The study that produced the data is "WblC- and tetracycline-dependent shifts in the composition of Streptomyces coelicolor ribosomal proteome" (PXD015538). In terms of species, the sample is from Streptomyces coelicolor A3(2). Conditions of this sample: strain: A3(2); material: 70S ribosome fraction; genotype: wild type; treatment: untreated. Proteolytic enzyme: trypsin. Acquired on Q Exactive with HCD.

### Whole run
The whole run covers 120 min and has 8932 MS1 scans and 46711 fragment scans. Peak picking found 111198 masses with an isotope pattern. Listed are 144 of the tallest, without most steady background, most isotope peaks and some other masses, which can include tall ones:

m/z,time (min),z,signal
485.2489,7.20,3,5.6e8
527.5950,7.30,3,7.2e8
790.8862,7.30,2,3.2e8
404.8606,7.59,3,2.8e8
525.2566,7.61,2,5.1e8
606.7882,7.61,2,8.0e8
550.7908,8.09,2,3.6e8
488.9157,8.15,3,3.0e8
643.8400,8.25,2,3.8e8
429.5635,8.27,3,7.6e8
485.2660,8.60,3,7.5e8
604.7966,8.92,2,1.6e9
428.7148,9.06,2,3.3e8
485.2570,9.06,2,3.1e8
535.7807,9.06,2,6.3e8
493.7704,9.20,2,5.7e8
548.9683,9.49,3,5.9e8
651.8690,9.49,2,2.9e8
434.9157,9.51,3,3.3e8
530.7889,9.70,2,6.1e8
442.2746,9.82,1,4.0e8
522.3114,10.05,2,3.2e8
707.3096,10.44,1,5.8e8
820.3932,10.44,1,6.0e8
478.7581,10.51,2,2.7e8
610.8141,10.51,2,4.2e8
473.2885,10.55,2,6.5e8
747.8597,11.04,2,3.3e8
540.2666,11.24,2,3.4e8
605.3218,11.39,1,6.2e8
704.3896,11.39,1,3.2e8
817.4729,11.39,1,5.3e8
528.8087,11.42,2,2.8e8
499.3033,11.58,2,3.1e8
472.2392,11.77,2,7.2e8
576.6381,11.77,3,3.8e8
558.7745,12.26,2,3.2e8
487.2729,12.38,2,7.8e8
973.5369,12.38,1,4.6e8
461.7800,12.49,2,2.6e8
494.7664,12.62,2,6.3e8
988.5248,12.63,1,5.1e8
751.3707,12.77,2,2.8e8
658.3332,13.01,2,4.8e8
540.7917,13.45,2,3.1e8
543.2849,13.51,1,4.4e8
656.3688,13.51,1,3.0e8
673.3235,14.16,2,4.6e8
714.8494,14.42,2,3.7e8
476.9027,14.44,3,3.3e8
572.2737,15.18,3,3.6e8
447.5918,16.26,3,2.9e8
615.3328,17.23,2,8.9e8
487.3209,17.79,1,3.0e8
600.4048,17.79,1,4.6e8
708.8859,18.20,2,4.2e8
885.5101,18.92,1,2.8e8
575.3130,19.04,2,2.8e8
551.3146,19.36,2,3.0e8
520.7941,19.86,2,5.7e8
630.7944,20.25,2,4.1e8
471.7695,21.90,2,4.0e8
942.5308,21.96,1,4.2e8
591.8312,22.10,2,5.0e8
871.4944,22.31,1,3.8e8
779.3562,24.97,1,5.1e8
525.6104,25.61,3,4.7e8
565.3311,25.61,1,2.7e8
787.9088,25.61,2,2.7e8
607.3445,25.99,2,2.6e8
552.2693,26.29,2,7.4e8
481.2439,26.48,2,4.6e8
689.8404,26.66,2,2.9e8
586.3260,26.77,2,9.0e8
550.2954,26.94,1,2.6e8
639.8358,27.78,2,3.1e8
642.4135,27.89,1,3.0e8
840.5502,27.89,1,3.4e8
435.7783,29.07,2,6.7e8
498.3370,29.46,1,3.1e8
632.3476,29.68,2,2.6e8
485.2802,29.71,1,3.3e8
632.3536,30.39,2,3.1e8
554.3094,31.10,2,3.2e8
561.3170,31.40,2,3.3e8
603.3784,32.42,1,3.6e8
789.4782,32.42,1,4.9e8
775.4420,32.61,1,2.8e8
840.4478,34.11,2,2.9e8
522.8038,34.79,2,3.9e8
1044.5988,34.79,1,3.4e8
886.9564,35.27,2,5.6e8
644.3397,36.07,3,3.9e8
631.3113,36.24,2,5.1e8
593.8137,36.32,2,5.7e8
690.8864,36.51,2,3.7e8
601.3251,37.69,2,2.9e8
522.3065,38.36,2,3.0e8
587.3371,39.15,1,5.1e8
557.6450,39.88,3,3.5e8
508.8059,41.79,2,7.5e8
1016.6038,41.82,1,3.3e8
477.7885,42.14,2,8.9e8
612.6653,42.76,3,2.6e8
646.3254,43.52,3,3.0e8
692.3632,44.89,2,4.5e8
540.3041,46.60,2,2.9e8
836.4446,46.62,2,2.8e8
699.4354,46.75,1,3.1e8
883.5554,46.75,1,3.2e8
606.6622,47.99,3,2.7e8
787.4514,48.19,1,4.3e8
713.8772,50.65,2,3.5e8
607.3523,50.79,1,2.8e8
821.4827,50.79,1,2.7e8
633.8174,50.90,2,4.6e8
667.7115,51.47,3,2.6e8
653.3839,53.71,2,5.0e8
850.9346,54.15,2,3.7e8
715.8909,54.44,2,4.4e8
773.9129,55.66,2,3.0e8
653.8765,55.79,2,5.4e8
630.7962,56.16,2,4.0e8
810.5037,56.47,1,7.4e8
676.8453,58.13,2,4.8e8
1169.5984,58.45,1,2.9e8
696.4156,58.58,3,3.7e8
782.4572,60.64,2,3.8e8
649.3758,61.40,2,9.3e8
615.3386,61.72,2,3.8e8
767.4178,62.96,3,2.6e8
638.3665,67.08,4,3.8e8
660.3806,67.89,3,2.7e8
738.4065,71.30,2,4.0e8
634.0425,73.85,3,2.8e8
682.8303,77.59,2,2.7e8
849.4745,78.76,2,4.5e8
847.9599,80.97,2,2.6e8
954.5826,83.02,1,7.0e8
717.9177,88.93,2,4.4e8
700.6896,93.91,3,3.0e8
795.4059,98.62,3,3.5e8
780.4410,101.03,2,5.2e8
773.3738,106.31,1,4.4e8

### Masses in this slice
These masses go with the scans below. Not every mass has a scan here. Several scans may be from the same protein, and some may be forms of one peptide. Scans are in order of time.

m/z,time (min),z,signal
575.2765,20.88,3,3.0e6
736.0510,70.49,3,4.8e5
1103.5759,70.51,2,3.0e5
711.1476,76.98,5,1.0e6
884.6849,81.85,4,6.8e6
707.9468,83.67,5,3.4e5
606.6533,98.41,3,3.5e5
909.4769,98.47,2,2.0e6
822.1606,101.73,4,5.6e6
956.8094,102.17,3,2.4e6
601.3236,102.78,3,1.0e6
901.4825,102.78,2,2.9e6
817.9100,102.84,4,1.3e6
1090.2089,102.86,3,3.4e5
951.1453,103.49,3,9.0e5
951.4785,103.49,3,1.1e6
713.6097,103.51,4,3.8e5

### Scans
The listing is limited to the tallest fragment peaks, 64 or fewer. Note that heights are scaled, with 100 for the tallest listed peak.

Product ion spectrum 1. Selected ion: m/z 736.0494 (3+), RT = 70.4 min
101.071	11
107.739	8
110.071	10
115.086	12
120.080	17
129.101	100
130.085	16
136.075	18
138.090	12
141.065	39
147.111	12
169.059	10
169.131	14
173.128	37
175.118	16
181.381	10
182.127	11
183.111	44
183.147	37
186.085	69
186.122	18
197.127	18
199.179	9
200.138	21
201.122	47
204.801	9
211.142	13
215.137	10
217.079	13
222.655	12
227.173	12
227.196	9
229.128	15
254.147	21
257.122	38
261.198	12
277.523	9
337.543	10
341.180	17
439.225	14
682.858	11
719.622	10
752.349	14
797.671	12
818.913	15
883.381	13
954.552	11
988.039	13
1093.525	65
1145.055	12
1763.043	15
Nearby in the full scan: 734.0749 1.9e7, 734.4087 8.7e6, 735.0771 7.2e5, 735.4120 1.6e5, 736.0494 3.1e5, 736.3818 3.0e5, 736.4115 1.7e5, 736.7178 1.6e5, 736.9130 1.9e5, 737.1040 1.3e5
Annotated peaks: 147.111 y1 +K, 752.349 y7, 883.381 y8 +M, 1093.525 y10 +PI, 818.913 y16(2+), 186.085 b3 +GGA, 257.122 b4 +A, 129.101 y1-H2O, 130.085 y1-NH3, 439.225 b6-H2O, 229.128 a4, 120.080 imm F
Best candidate: GGAALSIASVTGKPIMFASNGEK
Match confidence: 0.90

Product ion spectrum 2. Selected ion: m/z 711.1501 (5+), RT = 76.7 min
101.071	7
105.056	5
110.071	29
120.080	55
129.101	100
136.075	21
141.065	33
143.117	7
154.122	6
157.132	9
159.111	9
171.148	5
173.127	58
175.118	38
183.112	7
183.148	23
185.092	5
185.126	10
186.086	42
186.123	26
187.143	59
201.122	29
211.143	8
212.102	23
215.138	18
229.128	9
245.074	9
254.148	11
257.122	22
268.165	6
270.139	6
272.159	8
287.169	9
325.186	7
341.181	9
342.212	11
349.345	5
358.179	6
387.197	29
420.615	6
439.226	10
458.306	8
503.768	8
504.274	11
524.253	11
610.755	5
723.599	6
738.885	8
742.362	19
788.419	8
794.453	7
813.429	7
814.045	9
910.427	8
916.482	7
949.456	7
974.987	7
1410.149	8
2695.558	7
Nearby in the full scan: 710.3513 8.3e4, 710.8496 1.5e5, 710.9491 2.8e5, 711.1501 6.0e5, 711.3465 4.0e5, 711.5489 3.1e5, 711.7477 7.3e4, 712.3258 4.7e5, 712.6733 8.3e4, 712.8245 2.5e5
Annotated peaks: 175.118 y1 +R, 387.197 y3 +PD, 524.253 y4 +H, 742.362 y6 +AF, 186.086 b3 +GGA, 257.122 b4 +A, 439.226 b6-H2O, 229.128 a4, 254.148 ALS-H2O internal, 272.159 ALS internal, 287.169 TGK internal, 358.179 PIM(+15.99) internal, 110.071 imm H, 120.080 imm F
Best candidate: GGAALSIASVTGKPIM(+15.99)FASNGEKLDDFDAFHPDR via the M+1 peak
Match confidence: 0.55

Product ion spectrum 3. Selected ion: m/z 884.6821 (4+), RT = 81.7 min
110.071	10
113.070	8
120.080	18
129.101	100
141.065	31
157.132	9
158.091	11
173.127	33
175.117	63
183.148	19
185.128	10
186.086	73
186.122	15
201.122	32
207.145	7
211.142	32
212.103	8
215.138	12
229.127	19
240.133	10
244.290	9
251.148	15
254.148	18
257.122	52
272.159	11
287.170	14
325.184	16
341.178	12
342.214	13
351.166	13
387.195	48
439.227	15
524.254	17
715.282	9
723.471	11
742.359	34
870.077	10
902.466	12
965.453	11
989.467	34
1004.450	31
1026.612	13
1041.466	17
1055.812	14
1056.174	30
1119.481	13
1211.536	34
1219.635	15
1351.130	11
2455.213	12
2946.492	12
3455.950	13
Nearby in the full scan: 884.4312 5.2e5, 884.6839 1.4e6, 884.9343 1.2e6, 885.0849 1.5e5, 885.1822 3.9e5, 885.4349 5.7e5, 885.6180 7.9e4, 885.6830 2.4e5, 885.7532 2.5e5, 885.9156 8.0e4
Annotated peaks: 175.117 y1 +R, 387.195 y3 +PD, 524.254 y4 +H, 742.359 y6 +AF, 1004.450 y8 +FD, 1119.481 y9 +D, 1041.466 y18(2+), 870.077 y23(3+), 989.467 y27(3+), 1056.174 y29(3+) +SI, 186.086 b3 +GGA, 257.122 b4 +A, 439.227 b6-H2O, 158.091 a3, 229.127 a4, 157.132 AL-CO internal, 173.127 LS-CO internal, 183.148 PI-CO internal, 185.128 AL internal, 186.122 GK internal, 201.122 LS internal, 211.142 PI internal, 254.148 ALS-H2O internal, 272.159 ALS internal, 287.170 TGK internal, 110.071 imm H, 120.080 imm F
Best candidate: GGAALSIASVTGKPIMFASN(+0.98)GEKLDDFDAFHPDR
Match confidence: 0.55
Lower-ranked matches: GGAALSIASVTGKPIMFASNGEKLDDFDAFHPDR via the M+1 peak, 0.35

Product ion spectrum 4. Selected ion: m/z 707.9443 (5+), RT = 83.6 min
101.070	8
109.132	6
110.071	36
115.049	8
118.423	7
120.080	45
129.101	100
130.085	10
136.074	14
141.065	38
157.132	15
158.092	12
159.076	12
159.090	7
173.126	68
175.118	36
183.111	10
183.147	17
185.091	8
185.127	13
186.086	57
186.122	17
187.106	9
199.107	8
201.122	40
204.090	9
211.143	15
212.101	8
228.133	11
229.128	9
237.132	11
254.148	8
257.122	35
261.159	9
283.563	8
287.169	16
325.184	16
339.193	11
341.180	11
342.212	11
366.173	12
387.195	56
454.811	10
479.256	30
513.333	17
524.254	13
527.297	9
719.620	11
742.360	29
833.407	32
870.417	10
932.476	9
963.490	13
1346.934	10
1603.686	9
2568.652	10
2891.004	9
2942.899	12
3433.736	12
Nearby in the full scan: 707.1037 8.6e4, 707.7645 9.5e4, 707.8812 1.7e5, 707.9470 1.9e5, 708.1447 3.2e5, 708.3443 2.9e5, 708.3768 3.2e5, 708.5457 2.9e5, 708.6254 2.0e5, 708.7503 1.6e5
Annotated peaks: 175.118 y1 +R, 387.195 y3 +PD, 524.254 y4 +H, 742.360 y6 +AF, 115.049 b2 +GG, 186.086 b3 +A, 257.122 b4 +A, 158.092 a3, 229.128 a4, 287.169 TGK internal, 110.071 imm H, 120.080 imm F
Best candidate: GGAALSIASVTGKPIMFASN(+0.98)GEKLDDFDAFHPDR
Match confidence: 0.60

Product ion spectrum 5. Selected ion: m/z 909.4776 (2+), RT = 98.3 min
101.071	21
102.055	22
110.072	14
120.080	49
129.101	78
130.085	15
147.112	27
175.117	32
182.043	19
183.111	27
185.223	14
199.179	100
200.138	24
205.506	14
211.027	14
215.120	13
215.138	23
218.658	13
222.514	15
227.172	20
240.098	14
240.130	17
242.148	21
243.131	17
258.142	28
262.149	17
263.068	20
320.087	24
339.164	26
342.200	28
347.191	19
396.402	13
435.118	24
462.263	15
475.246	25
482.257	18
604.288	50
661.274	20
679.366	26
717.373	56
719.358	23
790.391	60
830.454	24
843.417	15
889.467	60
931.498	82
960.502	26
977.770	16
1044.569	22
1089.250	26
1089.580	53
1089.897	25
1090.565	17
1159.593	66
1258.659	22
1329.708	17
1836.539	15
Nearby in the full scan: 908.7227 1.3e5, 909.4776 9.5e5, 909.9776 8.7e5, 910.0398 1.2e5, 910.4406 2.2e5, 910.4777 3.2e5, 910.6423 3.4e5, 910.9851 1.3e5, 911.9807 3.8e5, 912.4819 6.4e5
Annotated peaks: 147.112 y1 +K, 347.191 y3 +AE, 475.246 y4 +Q, 604.288 y5 +E, 717.373 y6 +I, 830.454 y7 +L, 931.498 y8 +T, 1044.569 y9 +L, 1329.708 y12 +GDL, 227.172 b2 +IL, 342.200 b3 +D, 661.274 b6 +M(+15.99)GD, 129.101 y1-H2O, 130.085 y1-NH3, 258.142 y2-H2O, 482.257 b5-CH4SO, 199.179 a2, 320.087 DM(+15.99)G internal, 101.071 imm Q, 102.055 imm E
Best candidate: ILDM(+15.99)GDLLTLIEQAEK
Match confidence: 0.99

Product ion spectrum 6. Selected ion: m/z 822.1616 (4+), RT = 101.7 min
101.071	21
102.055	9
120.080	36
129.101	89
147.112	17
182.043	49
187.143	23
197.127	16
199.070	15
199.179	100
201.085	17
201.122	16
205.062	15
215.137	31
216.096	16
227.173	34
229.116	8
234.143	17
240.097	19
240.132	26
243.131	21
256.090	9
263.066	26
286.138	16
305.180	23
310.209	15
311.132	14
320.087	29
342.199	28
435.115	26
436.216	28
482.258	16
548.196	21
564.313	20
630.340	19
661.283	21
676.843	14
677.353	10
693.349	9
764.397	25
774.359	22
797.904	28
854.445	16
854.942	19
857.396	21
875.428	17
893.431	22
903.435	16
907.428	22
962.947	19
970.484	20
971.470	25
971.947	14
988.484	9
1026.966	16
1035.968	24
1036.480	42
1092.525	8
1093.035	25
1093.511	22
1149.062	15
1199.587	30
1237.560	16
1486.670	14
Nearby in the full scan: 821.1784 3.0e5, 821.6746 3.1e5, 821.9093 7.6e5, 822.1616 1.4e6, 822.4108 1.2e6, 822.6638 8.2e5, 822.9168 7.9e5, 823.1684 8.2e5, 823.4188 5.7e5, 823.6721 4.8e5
Annotated peaks: 147.112 y1 +K, 234.143 y2 +S, 305.180 y3 +A, 436.216 y4 +M, 564.313 y5 +K, 693.349 y6 +E, 764.397 y7 +A, 893.431 y8 +E, 1237.560 y11 +SQE, 907.428 y16(2+), 971.470 y17(2+) +Q, 1035.968 y18(2+) +E, 1092.525 y19(2+) +I, 1149.062 y20(2+) +L, 1199.587 y21(2+) +T, 227.173 b2 +IL, 342.199 b3 +D, 661.283 b6 +M(+15.99)GD, 774.359 b7 +L, 988.484 b9 +LT, 129.101 y1-H2O, 875.428 y8-H2O, 962.947 y17-NH3(2+), 1026.966 y18-H2O(2+), 482.258 b5-CH4SO, 970.484 b9-H2O, 199.179 a2, 187.143 LT-CO internal, 197.127 LT-H2O internal, 201.085 AE internal, 201.122 LD-CO internal, 205.062 M(+15.99)G internal, 215.137 LT internal, 216.096 SQ internal, 229.116 LD internal, 243.131 IE internal, 263.066 DM(+15.99) internal, 286.138 GDL internal, 320.087 DM(+15.99)G internal, 435.115 DM(+15.99)GD internal, 101.071 imm Q, 102.055 imm E, 120.080 imm F, 1093.035 y19(2+) iso1
Best candidate: ILDM(+15.99)GDLLTLIEQAEKTFSQEEAEKMASK via the M+1 peak
Match confidence: 0.99

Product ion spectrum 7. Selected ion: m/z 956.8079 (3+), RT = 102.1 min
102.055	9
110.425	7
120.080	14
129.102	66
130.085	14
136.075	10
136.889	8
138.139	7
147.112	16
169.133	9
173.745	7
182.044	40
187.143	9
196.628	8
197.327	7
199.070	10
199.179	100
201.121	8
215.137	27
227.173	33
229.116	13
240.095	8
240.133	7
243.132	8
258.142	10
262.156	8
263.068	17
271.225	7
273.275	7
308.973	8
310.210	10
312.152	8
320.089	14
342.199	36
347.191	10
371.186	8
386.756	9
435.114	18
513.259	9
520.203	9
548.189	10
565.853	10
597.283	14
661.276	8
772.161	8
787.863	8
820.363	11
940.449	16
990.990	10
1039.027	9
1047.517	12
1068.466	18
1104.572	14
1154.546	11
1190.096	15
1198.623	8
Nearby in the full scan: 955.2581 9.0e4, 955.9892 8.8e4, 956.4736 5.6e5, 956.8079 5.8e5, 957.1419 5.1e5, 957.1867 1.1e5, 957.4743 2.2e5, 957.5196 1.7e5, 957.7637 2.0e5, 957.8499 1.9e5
Annotated peaks: 147.112 y1 +K, 347.191 y3 +AE, 820.363 y7, 1068.466 y9 +TF, 940.449 y16(2+), 990.990 y17(2+) +T, 1047.517 y18(2+) +L, 1190.096 y21(2+) +GDL, 227.173 b2 +IL, 342.199 b3 +D, 661.276 b6 +M(+15.99)GD, 129.102 y1-H2O, 130.085 y1-NH3, 258.142 y2-H2O, 1039.027 y18-NH3(2+), 597.283 b6-CH4SO, 199.179 a2, 187.143 LT-CO internal, 201.121 LD-CO internal, 215.137 LT internal, 229.116 LD internal, 243.132 IE internal, 263.068 DM(+15.99) internal, 320.089 DM(+15.99)G internal, 371.186 IEQ internal, 435.114 DM(+15.99)GD internal, 102.055 imm E, 120.080 imm F
Best candidate: ILDM(+15.99)GDLLTLIEQAEKTFSQEEAEK via the M+1 peak
Match confidence: 0.90

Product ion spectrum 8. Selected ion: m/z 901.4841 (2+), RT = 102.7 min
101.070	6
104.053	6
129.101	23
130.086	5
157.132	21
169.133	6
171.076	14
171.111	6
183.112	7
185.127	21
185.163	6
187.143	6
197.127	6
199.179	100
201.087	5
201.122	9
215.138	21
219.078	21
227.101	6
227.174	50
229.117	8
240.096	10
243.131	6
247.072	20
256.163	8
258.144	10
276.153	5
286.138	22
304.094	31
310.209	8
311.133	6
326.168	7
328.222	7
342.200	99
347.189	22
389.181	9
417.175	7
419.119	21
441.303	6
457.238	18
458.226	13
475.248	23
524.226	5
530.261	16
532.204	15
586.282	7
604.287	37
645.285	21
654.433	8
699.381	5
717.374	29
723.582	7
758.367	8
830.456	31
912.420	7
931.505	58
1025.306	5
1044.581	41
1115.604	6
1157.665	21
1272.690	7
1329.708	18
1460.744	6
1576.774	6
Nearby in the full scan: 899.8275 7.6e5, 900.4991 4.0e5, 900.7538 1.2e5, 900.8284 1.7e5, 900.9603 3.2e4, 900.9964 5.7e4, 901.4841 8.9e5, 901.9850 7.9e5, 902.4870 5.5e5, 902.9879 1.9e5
Relative to scan 5, this peptide measures about 15.99 Da lighter. Recurring here: scan 5's y3, y4, y5, y6, y7, y8, y9 and y12. Shifted by that mass: scan 5's b6 to 645.285.
Annotated peaks: 276.153 y2 +EK, 347.189 y3 +A, 475.248 y4 +Q, 604.287 y5 +E, 717.374 y6 +I, 830.456 y7 +L, 931.505 y8 +T, 1044.581 y9 +L, 1157.665 y10 +L, 1272.690 y11 +D, 1329.708 y12 +G, 1460.744 y13 +M, 227.174 b2 +IL, 342.200 b3 +D, 530.261 b5 +MG, 645.285 b6 +D, 758.367 b7 +L, 129.101 y1-H2O, 130.086 y1-NH3, 258.144 y2-H2O, 457.238 y4-H2O, 458.226 y4-NH3, 586.282 y5-H2O, 199.179 a2, 187.143 LT-CO internal, 197.127 LT-H2O internal, 201.087 AE internal, 201.122 LD-CO internal, 215.138 LT internal, 219.078 DM-CO internal, 229.117 LD internal, 243.131 IE internal, 247.072 DM internal, 286.138 GDL internal, 304.094 DMG internal, 310.209 LLT-H2O internal, 328.222 LLT internal, 417.175 LDMG internal, 419.119 DMGD internal, 441.303 LLTL internal, 101.070 imm Q, 104.053 imm M
Best candidate: ILDMGDLLTLIEQAEK
Match confidence: 0.99

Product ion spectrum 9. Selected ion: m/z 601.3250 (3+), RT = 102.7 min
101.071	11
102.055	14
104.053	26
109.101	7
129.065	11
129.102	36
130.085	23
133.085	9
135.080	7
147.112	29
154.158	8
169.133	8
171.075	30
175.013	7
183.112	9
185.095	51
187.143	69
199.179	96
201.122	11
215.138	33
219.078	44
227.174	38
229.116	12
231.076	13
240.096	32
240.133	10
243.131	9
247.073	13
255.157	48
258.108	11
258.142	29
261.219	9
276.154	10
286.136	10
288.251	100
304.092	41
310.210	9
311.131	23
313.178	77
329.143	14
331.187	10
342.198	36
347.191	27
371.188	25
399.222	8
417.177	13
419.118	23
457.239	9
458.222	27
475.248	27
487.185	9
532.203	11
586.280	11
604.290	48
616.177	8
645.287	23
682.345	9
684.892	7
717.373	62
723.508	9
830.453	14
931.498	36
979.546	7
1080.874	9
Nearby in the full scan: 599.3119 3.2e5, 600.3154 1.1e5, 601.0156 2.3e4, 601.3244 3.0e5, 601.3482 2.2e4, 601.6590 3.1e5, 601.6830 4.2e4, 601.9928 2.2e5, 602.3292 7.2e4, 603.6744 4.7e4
The same neutral mass as scan 8, at another charge and at about the same time. Recurring here: that scan's b6, y2, y3, y4, y5, y6, y7 and y8.
Annotated peaks: 147.112 y1 +K, 276.154 y2 +E, 347.191 y3 +A, 475.248 y4 +Q, 604.290 y5 +E, 717.373 y6 +I, 830.453 y7 +L, 931.498 y8 +T, 227.174 b2 +IL, 342.198 b3 +D, 645.287 b6 +MGD, 129.102 y1-H2O, 130.085 y1-NH3, 258.142 y2-H2O, 457.239 y4-H2O, 458.222 y4-NH3, 586.280 y5-H2O, 199.179 a2, 286.136 GDL internal, 304.092 DMG internal, 311.131 EQA-H2O internal, 329.143 EQA internal, 371.188 IEQ internal, 399.222 GDLL internal, 417.177 LDMG internal, 419.118 DMGD internal, 101.071 imm Q, 102.055 imm E, 104.053 imm M
Best candidate: ILDMGDLLTLIEQAEK
Match confidence: 0.99

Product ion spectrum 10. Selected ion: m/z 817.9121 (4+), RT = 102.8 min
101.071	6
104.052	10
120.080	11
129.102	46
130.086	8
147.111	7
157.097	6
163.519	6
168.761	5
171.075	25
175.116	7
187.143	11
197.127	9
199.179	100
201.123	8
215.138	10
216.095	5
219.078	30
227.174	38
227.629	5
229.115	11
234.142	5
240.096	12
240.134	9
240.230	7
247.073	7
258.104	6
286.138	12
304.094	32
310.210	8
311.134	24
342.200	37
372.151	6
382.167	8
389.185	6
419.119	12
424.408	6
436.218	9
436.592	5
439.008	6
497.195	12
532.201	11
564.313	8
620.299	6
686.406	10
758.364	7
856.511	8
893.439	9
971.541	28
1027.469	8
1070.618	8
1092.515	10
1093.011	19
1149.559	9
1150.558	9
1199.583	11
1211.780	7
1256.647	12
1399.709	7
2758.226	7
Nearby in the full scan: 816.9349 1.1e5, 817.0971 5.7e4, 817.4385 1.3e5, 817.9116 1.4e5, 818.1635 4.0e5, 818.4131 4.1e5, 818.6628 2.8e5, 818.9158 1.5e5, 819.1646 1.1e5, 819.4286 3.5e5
Against scan 8, the neutral mass is about 1466.67 Da heavier. The peaks in common include that scan's b2, b3 and b7.
Annotated peaks: 147.111 y1 +K, 234.142 y2 +S, 436.218 y4 +MA, 564.313 y5 +K, 893.439 y8 +EAE, 1092.515 y19(2+), 1199.583 y21(2+) +TL, 227.174 b2 +IL, 342.200 b3 +D, 758.364 b7, 129.102 y1-H2O, 130.086 y1-NH3, 1027.469 y18-NH3(2+), 199.179 a2, 286.138 GDL internal, 304.094 DMG internal, 389.185 EKM internal, 419.119 DMGD internal, 101.071 imm Q, 104.052 imm M, 120.080 imm F, 1093.011 y19(2+) iso1
Best candidate: ILDMGDLLTLIEQAEKTFSQEEAEKMASK
Match confidence: 0.90

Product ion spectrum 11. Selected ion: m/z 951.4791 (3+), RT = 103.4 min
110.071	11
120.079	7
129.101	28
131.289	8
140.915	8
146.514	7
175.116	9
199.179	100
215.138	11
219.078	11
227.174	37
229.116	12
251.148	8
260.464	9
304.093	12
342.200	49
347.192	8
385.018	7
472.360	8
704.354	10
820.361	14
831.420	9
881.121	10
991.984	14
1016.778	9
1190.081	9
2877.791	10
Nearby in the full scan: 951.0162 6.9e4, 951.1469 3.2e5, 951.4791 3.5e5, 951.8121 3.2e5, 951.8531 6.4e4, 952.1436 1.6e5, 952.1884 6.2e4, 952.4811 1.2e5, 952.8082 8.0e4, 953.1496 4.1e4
Annotated peaks: 347.192 y3 +AEK, 820.361 y7, 1190.081 y21(2+), 227.174 b2 +IL, 342.200 b3 +D, 129.101 y1-H2O, 199.179 a2, 215.138 LT internal, 229.116 LD internal, 304.093 DMG internal, 120.079 imm F
Best candidate: ILDMGDLLTLIEQAEKTFSQEEAEK via the M+1 peak
Match confidence: 0.60

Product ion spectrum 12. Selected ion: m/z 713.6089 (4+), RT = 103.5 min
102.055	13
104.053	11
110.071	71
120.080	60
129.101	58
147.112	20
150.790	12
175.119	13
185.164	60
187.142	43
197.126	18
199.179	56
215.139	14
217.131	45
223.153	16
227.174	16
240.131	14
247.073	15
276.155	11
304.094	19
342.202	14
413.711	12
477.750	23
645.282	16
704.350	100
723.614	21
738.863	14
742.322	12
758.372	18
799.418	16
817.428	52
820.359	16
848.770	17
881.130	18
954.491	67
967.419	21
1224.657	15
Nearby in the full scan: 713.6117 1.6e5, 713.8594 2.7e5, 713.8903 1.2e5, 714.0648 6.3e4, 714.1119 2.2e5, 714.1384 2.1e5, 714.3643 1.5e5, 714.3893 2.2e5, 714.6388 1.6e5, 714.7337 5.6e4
Compared with scan 10, this peptide measures about 417.21 Da lighter. Shared peaks include scan 10's b2, b3, b7 and y1.
Annotated peaks: 147.112 y1 +K, 276.155 y2 +E, 820.359 y7, 967.419 y8 +F, 227.174 b2 +IL, 342.202 b3 +D, 645.282 b6 +MGD, 758.372 b7 +L, 129.101 y1-H2O, 954.491 b9-H2O, 199.179 a2, 304.094 DMG internal, 102.055 imm E, 104.053 imm M, 120.080 imm F
Best candidate: ILDMGDLLTLIEQAEKTFSQEEAEK
Match confidence: 0.90

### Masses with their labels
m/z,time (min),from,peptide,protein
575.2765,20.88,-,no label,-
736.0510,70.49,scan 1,GGAALSIASVTGKPIMFASNGEK,ffh
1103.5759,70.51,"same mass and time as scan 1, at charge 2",GGAALSIASVTGKPIMFASNGEK,ffh
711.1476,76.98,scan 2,GGAALSIASVTGKPIM(+15.99)FASNGEKLDDFDAFHPDR via the M+1 peak (uncertain),"ffh, if the peptide is right"
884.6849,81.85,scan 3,GGAALSIASVTGKPIMFASN(+0.98)GEKLDDFDAFHPDR (uncertain),ffh
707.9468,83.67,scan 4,GGAALSIASVTGKPIMFASN(+0.98)GEKLDDFDAFHPDR (uncertain),"ffh, if the peptide is right"
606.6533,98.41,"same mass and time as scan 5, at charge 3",ILDM(+15.99)GDLLTLIEQAEK,ffh
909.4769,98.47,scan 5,ILDM(+15.99)GDLLTLIEQAEK,ffh
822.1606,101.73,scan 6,ILDM(+15.99)GDLLTLIEQAEKTFSQEEAEKMASK via the M+1 peak,ffh
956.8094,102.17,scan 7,ILDM(+15.99)GDLLTLIEQAEKTFSQEEAEK via the M+1 peak,ffh
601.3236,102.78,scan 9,ILDMGDLLTLIEQAEK,ffh
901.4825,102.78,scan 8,ILDMGDLLTLIEQAEK,ffh
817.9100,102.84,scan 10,ILDMGDLLTLIEQAEKTFSQEEAEKMASK,ffh
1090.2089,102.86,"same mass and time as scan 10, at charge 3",ILDMGDLLTLIEQAEKTFSQEEAEKMASK,ffh
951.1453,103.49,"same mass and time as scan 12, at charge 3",ILDMGDLLTLIEQAEKTFSQEEAEK,ffh
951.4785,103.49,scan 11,ILDMGDLLTLIEQAEKTFSQEEAEK via the M+1 peak (uncertain),"ffh, if the peptide is right"
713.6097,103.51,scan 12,ILDMGDLLTLIEQAEKTFSQEEAEK,ffh

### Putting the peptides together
- Scans 1, 3, 5, 6, 7, 8, 9, 10 and 12: 5 peptides of Signal recognition particle protein (ffh, O69874). These scans cover residues 292-325 and 330-358 of its 550 residues. Scans 2, 4 and 11 may belong here too.